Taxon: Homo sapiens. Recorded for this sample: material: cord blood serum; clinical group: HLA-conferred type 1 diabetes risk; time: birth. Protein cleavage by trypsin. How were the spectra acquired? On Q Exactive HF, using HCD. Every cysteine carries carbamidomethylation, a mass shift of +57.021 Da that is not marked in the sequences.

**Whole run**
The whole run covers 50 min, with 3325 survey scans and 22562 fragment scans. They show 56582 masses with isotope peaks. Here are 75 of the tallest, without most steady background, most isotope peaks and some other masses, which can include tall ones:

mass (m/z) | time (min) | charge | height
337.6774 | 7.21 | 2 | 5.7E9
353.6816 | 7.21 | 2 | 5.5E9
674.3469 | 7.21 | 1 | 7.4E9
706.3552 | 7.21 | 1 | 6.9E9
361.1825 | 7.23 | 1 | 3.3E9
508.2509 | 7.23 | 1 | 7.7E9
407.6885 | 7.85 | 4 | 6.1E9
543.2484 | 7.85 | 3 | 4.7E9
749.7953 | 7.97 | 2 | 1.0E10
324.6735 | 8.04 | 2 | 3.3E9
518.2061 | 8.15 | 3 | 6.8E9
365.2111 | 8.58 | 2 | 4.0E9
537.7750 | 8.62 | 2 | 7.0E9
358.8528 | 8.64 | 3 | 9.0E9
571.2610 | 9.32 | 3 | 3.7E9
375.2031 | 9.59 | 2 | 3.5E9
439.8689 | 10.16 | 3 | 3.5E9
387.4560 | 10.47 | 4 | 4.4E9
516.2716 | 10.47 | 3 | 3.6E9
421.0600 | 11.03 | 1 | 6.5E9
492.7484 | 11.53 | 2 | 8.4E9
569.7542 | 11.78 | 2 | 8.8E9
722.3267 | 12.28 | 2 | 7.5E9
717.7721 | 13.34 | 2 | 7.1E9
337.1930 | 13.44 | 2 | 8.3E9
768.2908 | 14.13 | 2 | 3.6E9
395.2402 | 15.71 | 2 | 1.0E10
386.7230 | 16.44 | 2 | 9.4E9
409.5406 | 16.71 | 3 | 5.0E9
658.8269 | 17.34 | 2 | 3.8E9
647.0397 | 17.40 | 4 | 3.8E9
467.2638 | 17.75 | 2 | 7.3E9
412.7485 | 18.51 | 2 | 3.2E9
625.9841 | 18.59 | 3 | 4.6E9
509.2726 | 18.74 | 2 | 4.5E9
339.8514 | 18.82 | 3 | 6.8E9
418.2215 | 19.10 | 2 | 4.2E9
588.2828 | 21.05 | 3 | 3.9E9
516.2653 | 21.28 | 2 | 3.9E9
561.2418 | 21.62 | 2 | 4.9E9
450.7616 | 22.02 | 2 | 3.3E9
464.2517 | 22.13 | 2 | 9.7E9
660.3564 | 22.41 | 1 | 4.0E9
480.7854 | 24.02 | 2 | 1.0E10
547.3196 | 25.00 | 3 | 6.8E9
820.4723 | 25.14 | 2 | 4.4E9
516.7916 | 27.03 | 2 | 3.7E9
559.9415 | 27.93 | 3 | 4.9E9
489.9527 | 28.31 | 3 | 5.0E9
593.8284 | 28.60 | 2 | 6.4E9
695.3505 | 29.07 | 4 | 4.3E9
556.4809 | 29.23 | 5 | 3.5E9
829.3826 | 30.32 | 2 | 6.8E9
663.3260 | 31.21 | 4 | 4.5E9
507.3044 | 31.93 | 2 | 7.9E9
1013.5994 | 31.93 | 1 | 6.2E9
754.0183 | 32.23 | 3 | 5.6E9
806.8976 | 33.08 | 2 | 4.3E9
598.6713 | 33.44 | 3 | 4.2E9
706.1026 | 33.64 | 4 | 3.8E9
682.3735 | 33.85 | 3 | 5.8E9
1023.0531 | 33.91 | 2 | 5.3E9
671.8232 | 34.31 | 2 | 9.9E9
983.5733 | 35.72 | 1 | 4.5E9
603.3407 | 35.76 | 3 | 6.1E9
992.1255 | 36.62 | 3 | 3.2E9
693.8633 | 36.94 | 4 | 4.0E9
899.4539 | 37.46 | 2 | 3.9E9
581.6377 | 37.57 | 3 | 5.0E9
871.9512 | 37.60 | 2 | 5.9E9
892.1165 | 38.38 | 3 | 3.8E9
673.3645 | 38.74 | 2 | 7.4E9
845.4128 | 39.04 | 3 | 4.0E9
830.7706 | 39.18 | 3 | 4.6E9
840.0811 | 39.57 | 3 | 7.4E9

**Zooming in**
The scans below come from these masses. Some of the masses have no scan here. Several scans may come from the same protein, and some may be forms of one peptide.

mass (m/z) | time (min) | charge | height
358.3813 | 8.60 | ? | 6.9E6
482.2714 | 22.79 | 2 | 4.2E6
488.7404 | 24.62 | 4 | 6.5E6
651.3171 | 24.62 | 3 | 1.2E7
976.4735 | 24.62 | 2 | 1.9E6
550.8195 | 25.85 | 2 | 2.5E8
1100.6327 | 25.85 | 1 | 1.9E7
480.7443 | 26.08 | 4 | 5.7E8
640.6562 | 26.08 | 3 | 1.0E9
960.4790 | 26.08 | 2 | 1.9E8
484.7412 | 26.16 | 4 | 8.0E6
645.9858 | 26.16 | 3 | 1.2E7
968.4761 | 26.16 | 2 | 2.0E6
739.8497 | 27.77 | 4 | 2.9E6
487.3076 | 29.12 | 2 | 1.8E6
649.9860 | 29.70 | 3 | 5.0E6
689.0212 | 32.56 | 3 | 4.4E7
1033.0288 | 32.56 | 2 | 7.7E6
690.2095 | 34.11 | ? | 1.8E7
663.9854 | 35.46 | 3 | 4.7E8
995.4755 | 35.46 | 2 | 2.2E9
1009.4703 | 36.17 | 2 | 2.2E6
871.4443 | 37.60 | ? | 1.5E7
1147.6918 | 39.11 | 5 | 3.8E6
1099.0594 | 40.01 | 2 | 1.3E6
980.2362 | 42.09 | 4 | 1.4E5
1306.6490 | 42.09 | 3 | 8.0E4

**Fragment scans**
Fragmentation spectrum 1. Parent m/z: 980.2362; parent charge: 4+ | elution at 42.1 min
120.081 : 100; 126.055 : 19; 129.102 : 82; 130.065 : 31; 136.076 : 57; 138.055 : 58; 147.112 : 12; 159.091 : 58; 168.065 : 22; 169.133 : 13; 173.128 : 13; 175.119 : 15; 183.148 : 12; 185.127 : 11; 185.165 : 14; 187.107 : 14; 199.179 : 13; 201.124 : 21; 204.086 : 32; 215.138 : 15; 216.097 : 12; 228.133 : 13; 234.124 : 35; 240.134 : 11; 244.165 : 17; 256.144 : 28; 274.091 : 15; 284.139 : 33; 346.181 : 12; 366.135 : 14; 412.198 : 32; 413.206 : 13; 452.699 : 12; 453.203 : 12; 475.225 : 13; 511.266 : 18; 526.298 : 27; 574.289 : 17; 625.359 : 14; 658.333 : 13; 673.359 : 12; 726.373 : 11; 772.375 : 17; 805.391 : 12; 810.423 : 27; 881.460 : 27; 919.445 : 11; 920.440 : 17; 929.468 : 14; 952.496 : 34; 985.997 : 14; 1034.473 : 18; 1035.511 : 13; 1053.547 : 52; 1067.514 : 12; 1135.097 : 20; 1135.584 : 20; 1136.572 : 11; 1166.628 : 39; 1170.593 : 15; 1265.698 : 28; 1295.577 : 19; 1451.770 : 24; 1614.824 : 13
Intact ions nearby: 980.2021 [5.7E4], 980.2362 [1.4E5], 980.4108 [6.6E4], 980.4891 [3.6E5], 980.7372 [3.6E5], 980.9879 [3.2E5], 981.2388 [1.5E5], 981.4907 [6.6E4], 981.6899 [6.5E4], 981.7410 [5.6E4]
Potential peptides: {"NFPWQVFFDNPWAGGALINEYWVLTAAHVVEGNR": "confident"}
Protein: Complement C1s subcomponent (C1S, P09871)
Explained peaks: F immonium = 120.08 | Y immonium = 136.08 | W immonium = 159.09 | y1 = 175.12 | internal-AL = 185.13 | internal-LT = 215.14 | internal-QV = 228.13 | a2 = 234.12 | internal-PW-CO = 256.14 | internal-PW = 284.14 | y3 = 346.18 | internal-PWQ = 412.20 | y4 = 475.23 | internal-PWQV = 511.27 | y5 = 574.29 | internal-PWQVF = 658.33 | y6 = 673.36 | b6 = 772.38 | y7 = 810.42 | y8 = 881.46 | b7 = 919.45 | y16^2 = 929.47 | y9 = 952.50 | y17^2 = 986.00 | y10 = 1053.55 | y21^2 = 1135.10 | y11 = 1166.63 | y22^2 = 1170.59 | y12 = 1265.70 | b10 = 1295.58 | y13 = 1451.77 | y14 = 1614.82

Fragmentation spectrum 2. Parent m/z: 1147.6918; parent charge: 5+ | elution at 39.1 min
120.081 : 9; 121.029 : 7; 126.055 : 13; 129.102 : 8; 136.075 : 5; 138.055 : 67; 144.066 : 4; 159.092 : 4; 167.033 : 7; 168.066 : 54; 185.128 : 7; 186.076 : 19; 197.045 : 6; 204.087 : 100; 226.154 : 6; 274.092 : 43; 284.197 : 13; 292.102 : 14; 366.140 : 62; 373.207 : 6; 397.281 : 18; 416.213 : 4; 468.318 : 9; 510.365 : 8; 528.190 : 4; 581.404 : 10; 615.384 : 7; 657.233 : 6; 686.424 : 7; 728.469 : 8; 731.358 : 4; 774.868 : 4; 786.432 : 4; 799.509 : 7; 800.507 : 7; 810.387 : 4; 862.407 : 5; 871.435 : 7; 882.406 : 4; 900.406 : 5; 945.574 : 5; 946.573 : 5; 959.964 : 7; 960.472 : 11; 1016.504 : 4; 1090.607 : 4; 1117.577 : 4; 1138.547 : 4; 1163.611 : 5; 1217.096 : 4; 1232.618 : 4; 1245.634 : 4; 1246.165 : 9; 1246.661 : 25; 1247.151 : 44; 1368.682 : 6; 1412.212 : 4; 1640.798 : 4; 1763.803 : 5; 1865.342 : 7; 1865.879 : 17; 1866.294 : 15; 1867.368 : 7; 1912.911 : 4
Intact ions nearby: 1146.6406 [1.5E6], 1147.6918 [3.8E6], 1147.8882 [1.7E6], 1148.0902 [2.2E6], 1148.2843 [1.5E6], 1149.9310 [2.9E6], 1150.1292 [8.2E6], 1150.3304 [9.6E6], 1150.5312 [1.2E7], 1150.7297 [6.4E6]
Potential peptides: {"NCGVNCSGDVFTALIGEIASPNYPKPYPENSR, glycosylated (about 2206 Da of glycan, composition uncertain), taking the precursor as the M+2 isotope peak": "probable"}
Protein: Complement C1s subcomponent (C1S, P09871)
Explained peaks: F immonium = 120.08 | Y immonium = 136.08 | HexNAc fragment = 138.06 | HexNAc fragment = 144.07 | HexNAc-2H2O = 168.07 | internal-AL = 185.13 | HexNAc-H2O = 186.08 | HexNAc = 204.09 | internal-PK = 226.15 | NeuAc-H2O = 274.09 | internal-LIG = 284.20 | NeuAc = 292.10 | HexHexNAc = 366.14 | Hex2HexNAc = 528.19 | HexHexNAcNeuAc = 657.23 | y12^2 = 731.36 | y13^2 = 774.87 | y14^2 = 810.39 | y7 = 862.41 | Y0^4 = 882.41 | y17^2 = 959.96 | y17^2 isotope = 960.47 | y18^2 = 1016.50 | y22^2 = 1232.62 | Y0^2 = 1763.80 | Y1^2 = 1865.34

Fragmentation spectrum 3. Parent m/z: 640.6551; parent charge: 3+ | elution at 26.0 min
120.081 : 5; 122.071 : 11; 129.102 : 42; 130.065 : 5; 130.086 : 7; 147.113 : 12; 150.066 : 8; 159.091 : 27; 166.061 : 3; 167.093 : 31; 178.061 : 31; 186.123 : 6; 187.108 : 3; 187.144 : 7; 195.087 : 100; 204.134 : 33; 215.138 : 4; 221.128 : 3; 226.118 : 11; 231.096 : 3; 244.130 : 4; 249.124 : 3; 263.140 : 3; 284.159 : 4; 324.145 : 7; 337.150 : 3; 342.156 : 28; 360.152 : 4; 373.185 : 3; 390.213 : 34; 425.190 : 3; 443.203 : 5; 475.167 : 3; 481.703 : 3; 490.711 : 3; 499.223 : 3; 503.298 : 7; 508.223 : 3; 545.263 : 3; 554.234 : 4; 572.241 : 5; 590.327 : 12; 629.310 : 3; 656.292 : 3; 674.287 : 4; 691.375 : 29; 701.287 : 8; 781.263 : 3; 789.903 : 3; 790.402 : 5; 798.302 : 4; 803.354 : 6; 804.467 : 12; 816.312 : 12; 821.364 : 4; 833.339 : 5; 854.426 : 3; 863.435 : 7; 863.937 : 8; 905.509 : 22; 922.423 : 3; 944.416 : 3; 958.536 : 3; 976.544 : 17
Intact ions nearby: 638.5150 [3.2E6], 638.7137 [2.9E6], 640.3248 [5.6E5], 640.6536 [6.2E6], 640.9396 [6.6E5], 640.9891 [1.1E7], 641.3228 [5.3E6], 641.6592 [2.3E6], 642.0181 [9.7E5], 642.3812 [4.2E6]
Potential peptides: {"GHFTEEDKATITSLWGK": "confident"}
Protein: Hemoglobin subunit gamma-2 (HBG2, P69892) (or a close relative)
Explained peaks: F immonium = 120.08 | y1-H2O = 129.10 | y1-NH3 = 130.09 | y1 = 147.11 | W immonium = 159.09 | a2 = 167.09 | y2-H2O = 186.12 | y2-NH3 = 187.11 | internal-TI-CO = 187.14 | b2 = 195.09 | y2 = 204.13 | internal-TI = 215.14 | internal-FT-CO = 221.13 | internal-TE = 231.10 | internal-DK = 244.13 | internal-FT = 249.12 | b3-H2O = 324.15 | b3 = 342.16 | y3-NH3 = 373.19 | y3 = 390.21 | b4-H2O = 425.19 | b4 = 443.20 | internal-TEED = 475.17 | b9-H2O^2 = 499.22 | y4 = 503.30 | b9^2 = 508.22 | b5-H2O = 554.23 | b5 = 572.24 | y5 = 590.33 | y6 = 691.38 | b6 = 701.29 | y14^2 = 789.90 | b7-H2O = 798.30 | y7 = 804.47 | b7 = 816.31 | y15-H2O^2 = 854.43 | y15^2 = 863.44 | y15^2 isotope = 863.94 | y8 = 905.51 | b8 = 944.42 | y9-H2O = 958.54 | y9 = 976.54

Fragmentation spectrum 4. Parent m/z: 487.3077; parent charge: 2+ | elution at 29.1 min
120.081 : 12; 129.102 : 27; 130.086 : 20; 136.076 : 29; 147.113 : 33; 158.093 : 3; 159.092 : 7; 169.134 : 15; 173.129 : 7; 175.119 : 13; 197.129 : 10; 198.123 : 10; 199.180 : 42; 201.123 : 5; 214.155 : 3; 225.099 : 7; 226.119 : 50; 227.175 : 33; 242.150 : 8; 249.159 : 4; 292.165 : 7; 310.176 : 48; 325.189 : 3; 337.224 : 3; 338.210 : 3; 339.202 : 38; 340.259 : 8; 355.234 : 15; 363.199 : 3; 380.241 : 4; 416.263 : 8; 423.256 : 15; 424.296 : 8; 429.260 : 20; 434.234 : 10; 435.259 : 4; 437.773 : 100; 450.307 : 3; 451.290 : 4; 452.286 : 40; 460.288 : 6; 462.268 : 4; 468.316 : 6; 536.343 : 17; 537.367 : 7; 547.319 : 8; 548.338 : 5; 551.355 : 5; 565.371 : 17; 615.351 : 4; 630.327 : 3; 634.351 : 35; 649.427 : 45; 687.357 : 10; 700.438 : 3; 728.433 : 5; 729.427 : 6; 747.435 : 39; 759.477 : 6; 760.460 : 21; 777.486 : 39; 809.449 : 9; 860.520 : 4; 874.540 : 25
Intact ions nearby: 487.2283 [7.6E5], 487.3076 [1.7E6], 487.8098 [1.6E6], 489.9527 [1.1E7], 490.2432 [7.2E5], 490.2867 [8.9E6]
Potential peptides: {"APK(fo)LLIYK": "possible", "(fo)-APKLLIYK": "unlikely"}
The peaks do not settle the modification site.
Protein: Immunoglobulin kappa variable 1-5 (IGKV1-5, P01602)
Explained peaks under the best match: y1-H2O = 129.10 | y1-NH3 = 130.09 | Y immonium = 136.08 | y1 = 147.11 | y2-H2O = 292.17 | y2 = 310.18 | b3 = 325.19 | internal-LLI = 340.26 | y3 = 423.26 | y4 = 536.34 | b5 = 551.36 | y5 = 649.43

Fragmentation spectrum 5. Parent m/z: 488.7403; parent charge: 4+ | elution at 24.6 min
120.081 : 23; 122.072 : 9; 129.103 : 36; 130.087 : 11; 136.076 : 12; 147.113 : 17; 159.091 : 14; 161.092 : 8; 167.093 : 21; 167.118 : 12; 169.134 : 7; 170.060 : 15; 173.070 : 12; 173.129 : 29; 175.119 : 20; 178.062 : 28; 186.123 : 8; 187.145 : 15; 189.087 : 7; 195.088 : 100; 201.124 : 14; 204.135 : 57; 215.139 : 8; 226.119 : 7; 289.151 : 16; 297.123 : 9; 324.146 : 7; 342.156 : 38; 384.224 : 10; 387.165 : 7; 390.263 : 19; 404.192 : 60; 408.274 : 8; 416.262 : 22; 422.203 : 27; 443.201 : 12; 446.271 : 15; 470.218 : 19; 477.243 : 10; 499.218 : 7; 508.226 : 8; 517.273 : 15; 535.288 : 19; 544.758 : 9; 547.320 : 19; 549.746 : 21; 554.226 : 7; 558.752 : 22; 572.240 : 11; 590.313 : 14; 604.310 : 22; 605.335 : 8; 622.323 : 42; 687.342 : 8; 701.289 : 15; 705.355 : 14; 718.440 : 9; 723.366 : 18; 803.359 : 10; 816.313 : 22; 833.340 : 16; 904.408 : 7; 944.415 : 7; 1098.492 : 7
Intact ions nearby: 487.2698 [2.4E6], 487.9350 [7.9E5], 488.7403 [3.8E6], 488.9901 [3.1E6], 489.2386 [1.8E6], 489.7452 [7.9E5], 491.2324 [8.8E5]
Compared with scan 3, this peptide measures about 31.99 Da heavier. The peaks in common include scan 3's b4, b5, b6, b7, b8, b9^2, y1 and y2. Moved by the same mass: that scan's y3 to 422.20, y4 to 535.29, y5 to 622.32, y6 to 723.37.
Potential peptides: {"GHFTEEDKATITSLW(diox)GK": "probable"}
Protein: Hemoglobin subunit gamma-2 (HBG2, P69892) (or a close relative)
Explained peaks: F immonium = 120.08 | y1-H2O = 129.10 | y1-NH3 = 130.09 | y1 = 147.11 | W immonium = 159.09 | internal-TS-CO = 161.09 | a2 = 167.09 | internal-SL-CO = 173.13 | y2-H2O = 186.12 | internal-TI-CO = 187.15 | internal-TS = 189.09 | b2 = 195.09 | internal-SL = 201.12 | y2 = 204.14 | internal-TI = 215.14 | b3-H2O = 324.15 | b3 = 342.16 | y3-H2O = 404.19 | y3 = 422.20 | b4 = 443.20 | b9-H2O^2 = 499.22 | b9^2 = 508.23 | y4 = 535.29 | b10-H2O^2 = 549.75 | b10^2 = 558.75 | b5 = 572.24 | y5-H2O = 604.31 | y5 = 622.32 | b6 = 701.29 | y6-H2O = 705.36 | y6 = 723.37 | b7 = 816.31 | b8 = 944.42 | b10-H2O = 1098.49

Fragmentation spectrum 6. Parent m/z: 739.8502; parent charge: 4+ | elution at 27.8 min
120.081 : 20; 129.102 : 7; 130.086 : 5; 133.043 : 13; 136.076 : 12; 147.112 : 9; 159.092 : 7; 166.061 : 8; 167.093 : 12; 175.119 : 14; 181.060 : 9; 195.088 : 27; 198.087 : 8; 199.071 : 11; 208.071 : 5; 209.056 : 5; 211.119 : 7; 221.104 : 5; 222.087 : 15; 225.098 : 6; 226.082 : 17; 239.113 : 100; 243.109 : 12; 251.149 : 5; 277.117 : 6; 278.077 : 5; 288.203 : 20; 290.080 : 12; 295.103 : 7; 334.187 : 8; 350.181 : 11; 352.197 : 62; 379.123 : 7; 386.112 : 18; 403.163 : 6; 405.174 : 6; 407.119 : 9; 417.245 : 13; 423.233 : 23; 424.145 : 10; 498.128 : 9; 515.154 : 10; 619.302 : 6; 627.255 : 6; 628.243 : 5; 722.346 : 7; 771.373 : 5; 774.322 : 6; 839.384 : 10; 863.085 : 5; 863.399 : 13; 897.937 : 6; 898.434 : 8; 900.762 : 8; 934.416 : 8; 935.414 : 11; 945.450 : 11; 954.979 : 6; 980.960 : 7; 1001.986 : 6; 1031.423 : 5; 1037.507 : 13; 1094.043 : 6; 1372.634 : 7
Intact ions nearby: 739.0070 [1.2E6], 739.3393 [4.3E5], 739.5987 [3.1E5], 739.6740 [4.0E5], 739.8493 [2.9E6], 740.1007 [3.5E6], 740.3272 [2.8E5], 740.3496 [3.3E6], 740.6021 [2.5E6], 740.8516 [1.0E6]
Potential peptides: none found

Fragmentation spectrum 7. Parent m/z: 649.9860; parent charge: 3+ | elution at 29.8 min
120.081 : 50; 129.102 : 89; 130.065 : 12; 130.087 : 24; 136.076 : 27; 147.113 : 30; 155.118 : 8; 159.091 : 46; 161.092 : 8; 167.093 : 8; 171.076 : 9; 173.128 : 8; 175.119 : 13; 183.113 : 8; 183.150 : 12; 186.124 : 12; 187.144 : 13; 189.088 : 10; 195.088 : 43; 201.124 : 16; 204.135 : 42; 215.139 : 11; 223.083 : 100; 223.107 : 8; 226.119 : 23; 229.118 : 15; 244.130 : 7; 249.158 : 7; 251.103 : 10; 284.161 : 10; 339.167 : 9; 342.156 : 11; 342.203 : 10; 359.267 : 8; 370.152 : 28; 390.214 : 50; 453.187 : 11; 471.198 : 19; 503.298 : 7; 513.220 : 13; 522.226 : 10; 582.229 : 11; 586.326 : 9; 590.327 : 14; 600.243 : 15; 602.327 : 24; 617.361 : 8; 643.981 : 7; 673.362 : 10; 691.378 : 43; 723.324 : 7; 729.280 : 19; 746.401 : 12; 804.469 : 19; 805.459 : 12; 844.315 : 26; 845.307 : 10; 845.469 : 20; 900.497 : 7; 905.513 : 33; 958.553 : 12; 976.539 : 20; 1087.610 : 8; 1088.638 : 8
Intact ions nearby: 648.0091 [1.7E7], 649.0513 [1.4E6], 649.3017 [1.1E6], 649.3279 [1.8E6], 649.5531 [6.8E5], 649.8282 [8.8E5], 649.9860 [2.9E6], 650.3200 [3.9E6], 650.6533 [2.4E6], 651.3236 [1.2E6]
Relative to scan 3, this peptide measures about 27.99 Da heavier. The peaks in common include scan 3's y2, y3, y4, y5, y6, y7, y8 and y9. Moved by the same mass: that scan's b2 to 223.08, b3 to 370.15, b4 to 471.20, b5 to 600.24, b6 to 729.28.
Potential peptides: {"(fo)-GHFTEEDKATITSLWGK": "probable"}
Protein: Hemoglobin subunit gamma-2 (HBG2, P69892) (or a close relative)
Explained peaks: F immonium = 120.08 | y1-H2O = 129.10 | y1-NH3 = 130.09 | y1 = 147.11 | W immonium = 159.09 | internal-TS-CO = 161.09 | internal-TS-H2O = 171.08 | internal-SL-CO = 173.13 | internal-SL-H2O = 183.11 | y2-H2O = 186.12 | internal-TI-CO = 187.14 | internal-TS = 189.09 | a2 = 195.09 | internal-SL = 201.12 | y2 = 204.14 | internal-TI = 215.14 | b2 = 223.08 | internal-DK = 244.13 | a3 = 342.16 | b3 = 370.15 | y3 = 390.21 | b4-H2O = 453.19 | b4 = 471.20 | y4 = 503.30 | b9-H2O^2 = 513.22 | b9^2 = 522.23 | b5-H2O = 582.23 | y5 = 590.33 | b5 = 600.24 | precursor-H2O^3 = 643.98 | y6-H2O = 673.36 | y6 = 691.38 | b13^2 = 723.32 | b6 = 729.28 | y7 = 804.47 | b7 = 844.32 | y8 = 905.51 | y9 = 976.54 | y10-NH3 = 1087.61

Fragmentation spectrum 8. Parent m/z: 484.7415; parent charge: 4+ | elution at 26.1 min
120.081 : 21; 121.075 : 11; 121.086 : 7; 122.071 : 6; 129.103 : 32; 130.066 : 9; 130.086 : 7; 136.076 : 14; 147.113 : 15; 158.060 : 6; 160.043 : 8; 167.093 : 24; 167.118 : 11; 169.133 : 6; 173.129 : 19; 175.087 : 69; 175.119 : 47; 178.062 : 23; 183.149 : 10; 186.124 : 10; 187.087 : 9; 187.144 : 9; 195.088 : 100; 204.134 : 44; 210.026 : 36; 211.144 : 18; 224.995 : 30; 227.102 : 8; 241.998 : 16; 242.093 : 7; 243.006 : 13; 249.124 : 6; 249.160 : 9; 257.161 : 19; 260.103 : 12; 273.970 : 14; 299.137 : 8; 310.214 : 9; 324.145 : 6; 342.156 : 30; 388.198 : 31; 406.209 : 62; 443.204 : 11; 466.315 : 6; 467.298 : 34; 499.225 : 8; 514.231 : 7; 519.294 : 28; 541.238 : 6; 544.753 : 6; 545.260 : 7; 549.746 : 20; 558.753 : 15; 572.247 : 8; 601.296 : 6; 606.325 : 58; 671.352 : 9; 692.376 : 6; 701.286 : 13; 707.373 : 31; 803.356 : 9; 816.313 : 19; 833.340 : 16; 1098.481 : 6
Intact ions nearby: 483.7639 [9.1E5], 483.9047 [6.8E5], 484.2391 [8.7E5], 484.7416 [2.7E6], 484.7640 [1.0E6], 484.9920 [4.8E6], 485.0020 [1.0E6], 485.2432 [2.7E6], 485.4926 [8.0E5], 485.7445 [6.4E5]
Against scan 3, the neutral mass is about 15.99 Da heavier. Recurring here: scan 3's b2, b3, b4, b5, b6, b7, y1 and y2. Shifted by that mass: that scan's y3 to 406.21, y4 to 519.29, y5 to 606.33, y6 to 707.37.
Potential peptides: {"GHFTEEDKATITSLW(ox)GK": "probable"}
Protein: Hemoglobin subunit gamma-2 (HBG2, P69892) (or a close relative)
Explained peaks: F immonium = 120.08 | y1-H2O = 129.10 | y1-NH3 = 130.09 | y1 = 147.11 | a2 = 167.09 | y2-H2O = 186.12 | b2 = 195.09 | y2 = 204.13 | internal-FT = 249.12 | internal-W(ox)G = 260.10 | b3-H2O = 324.15 | b3 = 342.16 | y3-H2O = 388.20 | y3 = 406.21 | b4 = 443.20 | b9-H2O^2 = 499.23 | y4 = 519.29 | b10-H2O^2 = 549.75 | b10^2 = 558.75 | b5 = 572.25 | y5 = 606.33 | b6 = 701.29 | y6 = 707.37 | b7 = 816.31 | b10-H2O = 1098.48

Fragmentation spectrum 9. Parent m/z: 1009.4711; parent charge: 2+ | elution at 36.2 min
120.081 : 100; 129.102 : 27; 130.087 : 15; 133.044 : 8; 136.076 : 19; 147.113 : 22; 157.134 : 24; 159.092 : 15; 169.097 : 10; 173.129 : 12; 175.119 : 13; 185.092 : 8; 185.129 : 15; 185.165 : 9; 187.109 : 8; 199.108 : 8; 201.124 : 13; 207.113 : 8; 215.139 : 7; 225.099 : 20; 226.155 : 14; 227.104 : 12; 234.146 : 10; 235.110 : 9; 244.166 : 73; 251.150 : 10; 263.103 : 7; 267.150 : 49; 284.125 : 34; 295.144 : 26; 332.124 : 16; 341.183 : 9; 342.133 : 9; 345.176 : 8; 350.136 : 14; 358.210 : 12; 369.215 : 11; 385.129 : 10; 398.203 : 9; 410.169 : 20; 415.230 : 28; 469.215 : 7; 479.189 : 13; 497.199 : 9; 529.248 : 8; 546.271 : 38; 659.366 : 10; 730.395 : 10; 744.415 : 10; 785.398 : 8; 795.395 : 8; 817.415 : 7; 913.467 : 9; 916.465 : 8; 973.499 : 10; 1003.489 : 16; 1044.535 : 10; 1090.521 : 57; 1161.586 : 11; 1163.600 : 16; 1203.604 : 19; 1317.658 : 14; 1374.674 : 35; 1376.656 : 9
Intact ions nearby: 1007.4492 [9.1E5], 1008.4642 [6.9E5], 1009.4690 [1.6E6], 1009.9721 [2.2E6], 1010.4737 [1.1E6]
Potential peptides: {"FFDSFGNLSSAS(fo)AIMGNPK": "possible", "FFDSFGNLSS(fo)ASAIMGNPK": "possible"}
The peaks do not settle the modification site.
Protein: Hemoglobin subunit gamma-2 (HBG2, P69892) (or a close relative)
Explained peaks under the best match: F immonium = 120.08 | y1-H2O = 129.10 | y1-NH3 = 130.09 | y1 = 147.11 | internal-AI-CO = 157.13 | internal-LS-CO = 173.13 | internal-AI = 185.13 | internal-LS = 201.12 | internal-SF-CO = 207.11 | y2-H2O = 226.16 | internal-SF = 235.11 | y2 = 244.17 | internal-FD = 263.10 | a2 = 267.15 | b2 = 295.14 | internal-FDS-H2O = 332.12 | y3-NH3 = 341.18 | internal-FDS = 350.14 | y3 = 358.21 | y4-NH3 = 398.20 | b3 = 410.17 | y4 = 415.23 | b4-H2O = 479.19 | b4 = 497.20 | y5-NH3 = 529.25 | y5 = 546.27 | y7 = 730.40 | y9 = 916.47 | y10 = 1003.49 | y11 = 1090.52 | y12 = 1203.60 | y13 = 1317.66 | y14 = 1374.67

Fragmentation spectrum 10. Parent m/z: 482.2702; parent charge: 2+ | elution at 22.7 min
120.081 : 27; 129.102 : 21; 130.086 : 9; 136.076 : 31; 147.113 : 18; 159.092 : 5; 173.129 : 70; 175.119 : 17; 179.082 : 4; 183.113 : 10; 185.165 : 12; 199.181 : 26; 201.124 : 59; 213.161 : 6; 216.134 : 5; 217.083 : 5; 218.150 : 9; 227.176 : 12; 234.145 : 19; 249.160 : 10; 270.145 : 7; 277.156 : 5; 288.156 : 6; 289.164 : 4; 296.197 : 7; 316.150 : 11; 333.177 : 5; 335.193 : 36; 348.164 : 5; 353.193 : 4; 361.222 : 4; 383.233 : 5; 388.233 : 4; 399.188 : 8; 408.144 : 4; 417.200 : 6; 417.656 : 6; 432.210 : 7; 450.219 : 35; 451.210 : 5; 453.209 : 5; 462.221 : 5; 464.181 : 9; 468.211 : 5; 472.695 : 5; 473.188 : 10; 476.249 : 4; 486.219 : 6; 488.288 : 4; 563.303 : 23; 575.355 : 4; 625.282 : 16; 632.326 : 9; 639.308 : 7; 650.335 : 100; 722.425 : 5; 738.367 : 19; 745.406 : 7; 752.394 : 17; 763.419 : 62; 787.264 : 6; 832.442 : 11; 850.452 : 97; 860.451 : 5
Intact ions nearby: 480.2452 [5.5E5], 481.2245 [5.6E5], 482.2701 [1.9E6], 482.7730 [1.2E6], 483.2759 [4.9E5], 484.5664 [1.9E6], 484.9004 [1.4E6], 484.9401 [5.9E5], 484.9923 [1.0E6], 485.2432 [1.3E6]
Potential peptides: {"LSLSLS(fo)TSK": "possible", "LSLLSS(fo)TSK": "unlikely"}
The order of two neighbouring residues is in doubt.
Explained peaks under the best match: y1-H2O = 129.10 | y1-NH3 = 130.09 | y1 = 147.11 | a2 = 173.13 | b2-H2O = 183.11 | b2 = 201.12 | y2-H2O = 216.13 | internal-S(fo)T = 217.08 | y2 = 234.15 | internal-SLS-H2O = 270.15 | internal-SLS = 288.16 | b3-H2O = 296.20 | internal-SLS(fo) = 316.15 | y3 = 335.19 | b4-H2O = 383.23 | internal-SLS(fo)T = 417.20 | y4-H2O = 432.21 | y4 = 450.22 | y5 = 563.30 | y6-H2O = 632.33 | y6 = 650.34 | y7-H2O = 745.41 | y7 = 763.42 | y8-H2O = 832.44 | y8 = 850.45

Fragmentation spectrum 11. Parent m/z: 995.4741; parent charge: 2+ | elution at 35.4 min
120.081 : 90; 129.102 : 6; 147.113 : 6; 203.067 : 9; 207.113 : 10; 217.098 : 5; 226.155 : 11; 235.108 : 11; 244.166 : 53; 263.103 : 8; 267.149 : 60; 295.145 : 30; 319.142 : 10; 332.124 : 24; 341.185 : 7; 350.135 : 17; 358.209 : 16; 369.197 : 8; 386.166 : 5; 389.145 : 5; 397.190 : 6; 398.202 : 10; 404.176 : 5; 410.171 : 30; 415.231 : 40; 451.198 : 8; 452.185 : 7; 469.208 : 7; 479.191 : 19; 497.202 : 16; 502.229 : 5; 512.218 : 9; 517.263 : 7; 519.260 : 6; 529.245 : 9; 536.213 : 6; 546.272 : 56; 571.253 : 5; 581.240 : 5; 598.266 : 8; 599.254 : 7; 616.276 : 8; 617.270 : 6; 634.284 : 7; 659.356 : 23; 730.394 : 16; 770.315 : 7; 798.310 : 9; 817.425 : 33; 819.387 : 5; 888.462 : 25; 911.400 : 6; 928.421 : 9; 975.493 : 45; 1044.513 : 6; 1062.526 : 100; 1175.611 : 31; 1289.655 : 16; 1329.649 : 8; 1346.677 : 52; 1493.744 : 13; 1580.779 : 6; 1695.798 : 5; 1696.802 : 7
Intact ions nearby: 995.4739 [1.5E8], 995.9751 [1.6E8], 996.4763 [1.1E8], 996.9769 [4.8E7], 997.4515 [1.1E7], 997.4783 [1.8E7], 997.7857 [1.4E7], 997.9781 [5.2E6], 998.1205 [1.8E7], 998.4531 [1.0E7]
Potential peptides: {"FFDSFGNLSSASAIMGNPK": "confident"}
Protein: Hemoglobin subunit gamma-2 (HBG2, P69892) (or a close relative)
Explained peaks: F immonium = 120.08 | y1-H2O = 129.10 | y1 = 147.11 | internal-DS = 203.07 | internal-SF-CO = 207.11 | internal-SF-H2O = 217.10 | y2-H2O = 226.16 | internal-SF = 235.11 | y2 = 244.17 | internal-FD = 263.10 | a2 = 267.15 | b2 = 295.15 | internal-FGN = 319.14 | internal-FDS-H2O = 332.12 | y3-NH3 = 341.19 | internal-FDS = 350.14 | y3 = 358.21 | y4-NH3 = 398.20 | b3 = 410.17 | y4 = 415.23 | a4 = 469.21 | b4-H2O = 479.19 | b4 = 497.20 | y5-NH3 = 529.25 | y5 = 546.27 | y6 = 659.36 | y7 = 730.39 | b7-NH3 = 798.31 | y8 = 817.43 | y9 = 888.46 | b8-NH3 = 911.40 | b8 = 928.42 | y10 = 975.49 | y11-H2O = 1044.51 | y11 = 1062.53 | y12 = 1175.61 | y13 = 1289.66 | y14-NH3 = 1329.65 | y14 = 1346.68 | y15 = 1493.74 | y16 = 1580.78 | y17 = 1695.80 | y17 isotope = 1696.80

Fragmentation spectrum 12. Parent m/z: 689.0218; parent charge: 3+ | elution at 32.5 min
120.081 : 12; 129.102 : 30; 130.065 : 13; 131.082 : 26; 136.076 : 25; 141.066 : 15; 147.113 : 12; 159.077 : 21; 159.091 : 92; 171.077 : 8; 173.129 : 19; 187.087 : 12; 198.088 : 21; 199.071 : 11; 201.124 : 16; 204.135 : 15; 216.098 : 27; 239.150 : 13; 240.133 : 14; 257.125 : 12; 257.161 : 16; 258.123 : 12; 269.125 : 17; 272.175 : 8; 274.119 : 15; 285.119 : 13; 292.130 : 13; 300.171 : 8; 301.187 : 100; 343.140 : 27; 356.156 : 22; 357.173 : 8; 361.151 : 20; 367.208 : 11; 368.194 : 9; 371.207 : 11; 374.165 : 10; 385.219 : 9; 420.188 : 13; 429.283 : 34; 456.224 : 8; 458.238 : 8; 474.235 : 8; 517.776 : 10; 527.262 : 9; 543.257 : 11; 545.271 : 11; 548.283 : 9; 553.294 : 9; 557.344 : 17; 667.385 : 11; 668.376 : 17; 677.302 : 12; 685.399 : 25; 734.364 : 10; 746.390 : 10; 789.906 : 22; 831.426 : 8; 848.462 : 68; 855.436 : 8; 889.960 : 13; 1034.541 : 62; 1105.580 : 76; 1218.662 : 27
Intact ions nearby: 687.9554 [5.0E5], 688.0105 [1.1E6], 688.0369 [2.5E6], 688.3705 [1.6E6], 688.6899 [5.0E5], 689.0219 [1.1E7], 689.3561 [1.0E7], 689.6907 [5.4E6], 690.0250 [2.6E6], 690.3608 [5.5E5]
Potential peptides: {"ASQSISSWLAWYQQKPGK": "confident"}
Protein: Immunoglobulin kappa variable 1-5 (IGKV1-5, P01602)
Explained peaks: y1-H2O = 129.10 | a2 = 131.08 | Y immonium = 136.08 | b2-H2O = 141.07 | y1 = 147.11 | b2 = 159.08 | W immonium = 159.09 | internal-SI-CO = 173.13 | internal-SQ-H2O = 198.09 | internal-SI = 201.12 | y2 = 204.14 | internal-SQ = 216.10 | internal-QQ = 257.13 | internal-QK = 257.16 | internal-AW = 258.12 | b3-H2O = 269.13 | internal-WL-CO = 272.18 | internal-SW = 274.12 | internal-YQ = 292.13 | internal-WL = 300.17 | y3 = 301.19 | internal-SSW-H2O = 343.14 | b4-H2O = 356.16 | internal-SSW = 361.15 | internal-WLA = 371.21 | b4 = 374.17 | internal-QQK = 385.22 | internal-YQQ = 420.19 | y4 = 429.28 | internal-SWLA = 458.24 | internal-ISSW = 474.24 | y8^2 = 517.78 | internal-YQQK = 548.28 | y9^2 = 553.29 | y5 = 557.34 | y6-NH3 = 668.38 | y6 = 685.40 | y12^2 = 746.39 | y13^2 = 789.91 | y7 = 848.46 | y15^2 = 889.96 | y8 = 1034.54 | y9 = 1105.58 | y10 = 1218.66

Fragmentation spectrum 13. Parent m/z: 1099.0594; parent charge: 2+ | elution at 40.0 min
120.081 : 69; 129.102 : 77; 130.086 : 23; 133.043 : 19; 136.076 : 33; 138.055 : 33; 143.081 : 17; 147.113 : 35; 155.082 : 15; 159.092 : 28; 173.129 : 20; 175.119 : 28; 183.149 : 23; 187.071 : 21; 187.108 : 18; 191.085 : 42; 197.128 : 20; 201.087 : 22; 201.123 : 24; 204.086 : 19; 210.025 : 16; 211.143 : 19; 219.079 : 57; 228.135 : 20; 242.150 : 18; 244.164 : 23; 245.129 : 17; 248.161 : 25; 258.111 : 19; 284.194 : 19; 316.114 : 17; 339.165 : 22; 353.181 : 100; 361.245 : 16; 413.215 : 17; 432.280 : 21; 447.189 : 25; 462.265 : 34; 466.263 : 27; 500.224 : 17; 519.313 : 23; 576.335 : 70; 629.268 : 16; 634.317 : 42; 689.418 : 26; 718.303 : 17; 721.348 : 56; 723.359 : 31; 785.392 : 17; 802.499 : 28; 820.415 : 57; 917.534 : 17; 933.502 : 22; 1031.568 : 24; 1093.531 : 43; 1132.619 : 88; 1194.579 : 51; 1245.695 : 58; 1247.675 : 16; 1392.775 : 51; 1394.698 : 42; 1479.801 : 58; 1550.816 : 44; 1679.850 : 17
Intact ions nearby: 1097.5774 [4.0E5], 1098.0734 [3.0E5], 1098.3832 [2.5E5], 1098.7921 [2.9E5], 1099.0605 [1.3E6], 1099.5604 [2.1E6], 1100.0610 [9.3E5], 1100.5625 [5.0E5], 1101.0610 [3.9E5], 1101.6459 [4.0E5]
Potential peptides: {"SMLDAEASFITNDLLGSALTK": "confident"}
Protein: Inter-alpha-trypsin inhibitor heavy chain H3 (ITIH3, Q06033)
Explained peaks: F immonium = 120.08 | y1-H2O = 129.10 | y1-NH3 = 130.09 | y1 = 147.11 | internal-DA = 187.07 | a2 = 191.09 | internal-AE = 201.09 | b2 = 219.08 | y2 = 248.16 | internal-LLG = 284.19 | internal-DAE = 316.11 | y3 = 361.25 | y4 = 432.28 | b4 = 447.19 | y5 = 519.31 | y6 = 576.34 | y7 = 689.42 | b7 = 718.30 | y8 = 802.50 | y9 = 917.53 | y10 = 1031.57 | y11 = 1132.62 | y12 = 1245.70 | y13 = 1392.78 | y14 = 1479.80

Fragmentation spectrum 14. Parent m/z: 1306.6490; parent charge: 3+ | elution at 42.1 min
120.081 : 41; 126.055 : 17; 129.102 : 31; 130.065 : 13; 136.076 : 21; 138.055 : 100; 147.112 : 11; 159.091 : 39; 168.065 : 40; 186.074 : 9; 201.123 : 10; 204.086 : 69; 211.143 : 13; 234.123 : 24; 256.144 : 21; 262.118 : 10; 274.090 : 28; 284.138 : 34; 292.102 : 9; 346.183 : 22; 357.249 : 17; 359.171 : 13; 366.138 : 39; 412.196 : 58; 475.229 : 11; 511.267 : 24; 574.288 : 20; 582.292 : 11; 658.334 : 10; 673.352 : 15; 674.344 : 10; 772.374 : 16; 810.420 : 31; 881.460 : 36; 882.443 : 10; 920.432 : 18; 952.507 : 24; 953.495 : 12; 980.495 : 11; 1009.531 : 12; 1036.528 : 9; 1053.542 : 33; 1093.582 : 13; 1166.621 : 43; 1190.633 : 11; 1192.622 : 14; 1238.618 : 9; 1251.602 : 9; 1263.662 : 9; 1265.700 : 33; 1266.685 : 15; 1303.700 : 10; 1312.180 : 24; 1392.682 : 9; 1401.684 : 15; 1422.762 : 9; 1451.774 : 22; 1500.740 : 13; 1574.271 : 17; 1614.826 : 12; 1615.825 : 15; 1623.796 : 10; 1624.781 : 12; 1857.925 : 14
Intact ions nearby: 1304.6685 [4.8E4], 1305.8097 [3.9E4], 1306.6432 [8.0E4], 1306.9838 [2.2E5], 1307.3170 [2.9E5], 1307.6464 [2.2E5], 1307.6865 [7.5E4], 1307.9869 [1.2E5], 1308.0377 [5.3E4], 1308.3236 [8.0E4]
The same neutral mass as scan 1, at another charge and at about the same time. Shared peaks include scan 1's y7, y8, y9, y10, y11, y12, y13 and y14.
Potential peptides: {"NFPWQVFFDNPWAGGALINEYWVLTAAHVVEGNR": "confident"}
Protein: Complement C1s subcomponent (C1S, P09871)
Explained peaks: F immonium = 120.08 | Y immonium = 136.08 | W immonium = 159.09 | a2 = 234.12 | b2 = 262.12 | y3 = 346.18 | b3 = 359.17 | internal-PWQ = 412.20 | y4 = 475.23 | internal-PWQV = 511.27 | y5 = 574.29 | internal-PWQVF = 658.33 | y6 = 673.35 | b6 = 772.37 | y7 = 810.42 | y8 = 881.46 | y9 = 952.51 | y10-NH3 = 1036.53 | y10 = 1053.54 | y11 = 1166.62 | y23^2 = 1263.66 | y12 = 1265.70 | y24^2 = 1312.18 | y13 = 1451.77 | y14 = 1614.83 | y14 isotope = 1615.83 | y16 = 1857.93

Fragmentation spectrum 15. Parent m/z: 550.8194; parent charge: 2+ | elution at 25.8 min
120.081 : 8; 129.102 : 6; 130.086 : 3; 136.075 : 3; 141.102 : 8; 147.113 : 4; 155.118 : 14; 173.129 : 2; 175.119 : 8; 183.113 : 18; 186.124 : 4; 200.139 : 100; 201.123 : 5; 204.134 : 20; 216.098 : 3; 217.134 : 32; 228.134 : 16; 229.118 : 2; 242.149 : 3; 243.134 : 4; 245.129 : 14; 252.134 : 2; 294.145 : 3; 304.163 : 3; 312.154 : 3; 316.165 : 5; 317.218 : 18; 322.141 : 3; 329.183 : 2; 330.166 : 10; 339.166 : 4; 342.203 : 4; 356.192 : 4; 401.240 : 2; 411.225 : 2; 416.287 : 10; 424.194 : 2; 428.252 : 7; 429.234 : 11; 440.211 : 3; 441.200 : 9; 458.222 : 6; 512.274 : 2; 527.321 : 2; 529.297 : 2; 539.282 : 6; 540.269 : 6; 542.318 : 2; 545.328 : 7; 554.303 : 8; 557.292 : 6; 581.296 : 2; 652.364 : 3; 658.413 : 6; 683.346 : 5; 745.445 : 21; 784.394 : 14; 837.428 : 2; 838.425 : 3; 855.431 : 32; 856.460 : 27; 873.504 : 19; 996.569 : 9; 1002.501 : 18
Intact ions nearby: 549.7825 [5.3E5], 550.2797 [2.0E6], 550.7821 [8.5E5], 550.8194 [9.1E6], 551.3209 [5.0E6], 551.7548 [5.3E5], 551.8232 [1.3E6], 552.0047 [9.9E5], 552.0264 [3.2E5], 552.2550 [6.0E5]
Potential peptides: {"NIQSLEVIGK": "confident"}
Protein: Platelet basic protein (PPBP, P02775)
Explained peaks: y1-H2O = 129.10 | y1-NH3 = 130.09 | y1 = 147.11 | internal-SL-CO = 173.13 | internal-SL-H2O = 183.11 | y2-H2O = 186.12 | a2 = 200.14 | internal-SL = 201.12 | y2 = 204.13 | internal-QS = 216.10 | b2 = 228.13 | internal-EV = 229.12 | internal-IQ = 242.15 | internal-LE = 243.13 | internal-SLE-H2O = 312.15 | y3 = 317.22 | internal-IQS = 329.18 | internal-SLE = 330.17 | b3-NH3 = 339.17 | internal-LEV = 342.20 | b3 = 356.19 | y4 = 416.29 | y8-H2O^2 = 428.25 | internal-SLEV = 429.23 | internal-QSLE = 458.22 | y5-H2O = 527.32 | b5-NH3 = 539.28 | y5 = 545.33 | y6 = 658.41 | y7 = 745.45 | y8 = 873.50

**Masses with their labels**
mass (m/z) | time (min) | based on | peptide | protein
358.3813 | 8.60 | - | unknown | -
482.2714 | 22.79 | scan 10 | LSLSLS(fo)TSK (uncertain) | -
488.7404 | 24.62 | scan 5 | GHFTEEDKATITSLW(diox)GK | HBG2 (or a close relative)
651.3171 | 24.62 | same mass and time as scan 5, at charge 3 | GHFTEEDKATITSLW(diox)GK | HBG2 (or a close relative)
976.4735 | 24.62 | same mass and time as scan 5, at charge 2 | GHFTEEDKATITSLW(diox)GK | HBG2 (or a close relative)
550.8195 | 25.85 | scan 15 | NIQSLEVIGK | PPBP
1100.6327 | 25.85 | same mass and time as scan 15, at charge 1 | NIQSLEVIGK | PPBP
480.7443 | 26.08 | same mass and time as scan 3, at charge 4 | GHFTEEDKATITSLWGK | HBG2 (or a close relative)
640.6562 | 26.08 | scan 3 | GHFTEEDKATITSLWGK | HBG2 (or a close relative)
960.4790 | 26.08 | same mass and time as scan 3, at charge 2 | GHFTEEDKATITSLWGK | HBG2 (or a close relative)
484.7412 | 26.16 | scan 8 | GHFTEEDKATITSLW(ox)GK | HBG2 (or a close relative)
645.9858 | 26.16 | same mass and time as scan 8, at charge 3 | GHFTEEDKATITSLW(ox)GK | HBG2 (or a close relative)
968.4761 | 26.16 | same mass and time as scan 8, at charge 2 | GHFTEEDKATITSLW(ox)GK | HBG2 (or a close relative)
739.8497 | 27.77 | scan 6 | unknown | -
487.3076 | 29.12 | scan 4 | APK(fo)LLIYK (site uncertain) | IGKV1-5
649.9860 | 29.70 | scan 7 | (fo)-GHFTEEDKATITSLWGK | HBG2 (or a close relative)
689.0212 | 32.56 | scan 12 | ASQSISSWLAWYQQKPGK | IGKV1-5
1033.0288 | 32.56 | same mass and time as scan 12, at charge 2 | ASQSISSWLAWYQQKPGK | IGKV1-5
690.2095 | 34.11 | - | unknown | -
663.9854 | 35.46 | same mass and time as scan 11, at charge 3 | FFDSFGNLSSASAIMGNPK | HBG2 (or a close relative)
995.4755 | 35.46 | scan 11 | FFDSFGNLSSASAIMGNPK | HBG2 (or a close relative)
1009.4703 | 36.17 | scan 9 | FFDSFGNLSSAS(fo)AIMGNPK (site uncertain) | HBG2 (or a close relative)
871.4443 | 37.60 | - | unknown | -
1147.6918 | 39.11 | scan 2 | NCGVNCSGDVFTALIGEIASPNYPKPYPENSR, glycosylated (about 2206 Da of glycan, composition uncertain), taking the precursor as the M+2 isotope peak | C1S
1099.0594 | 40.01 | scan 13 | SMLDAEASFITNDLLGSALTK | ITIH3
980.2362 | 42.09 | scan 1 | NFPWQVFFDNPWAGGALINEYWVLTAAHVVEGNR | C1S
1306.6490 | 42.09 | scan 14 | NFPWQVFFDNPWAGGALINEYWVLTAAHVVEGNR | C1S

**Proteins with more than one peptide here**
- Scans 1, 2 and 14: 2 peptides of Complement C1s subcomponent (C1S, P09871). These scans cover residues 170-201 and 448-481 of its 688 residues.
- Scans 3, 5, 7, 8, 9 and 11: 2 peptides of Hemoglobin subunit gamma-2 (HBG2, P69892). These scans cover residues 2-18 and 42-60 of its 147 residues. Each could also come from a close relative.
- Scans 4 and 12: 2 peptides of Immunoglobulin kappa variable 1-5 (IGKV1-5, P01602). These scans cover residues 47-72 of its 117 residues.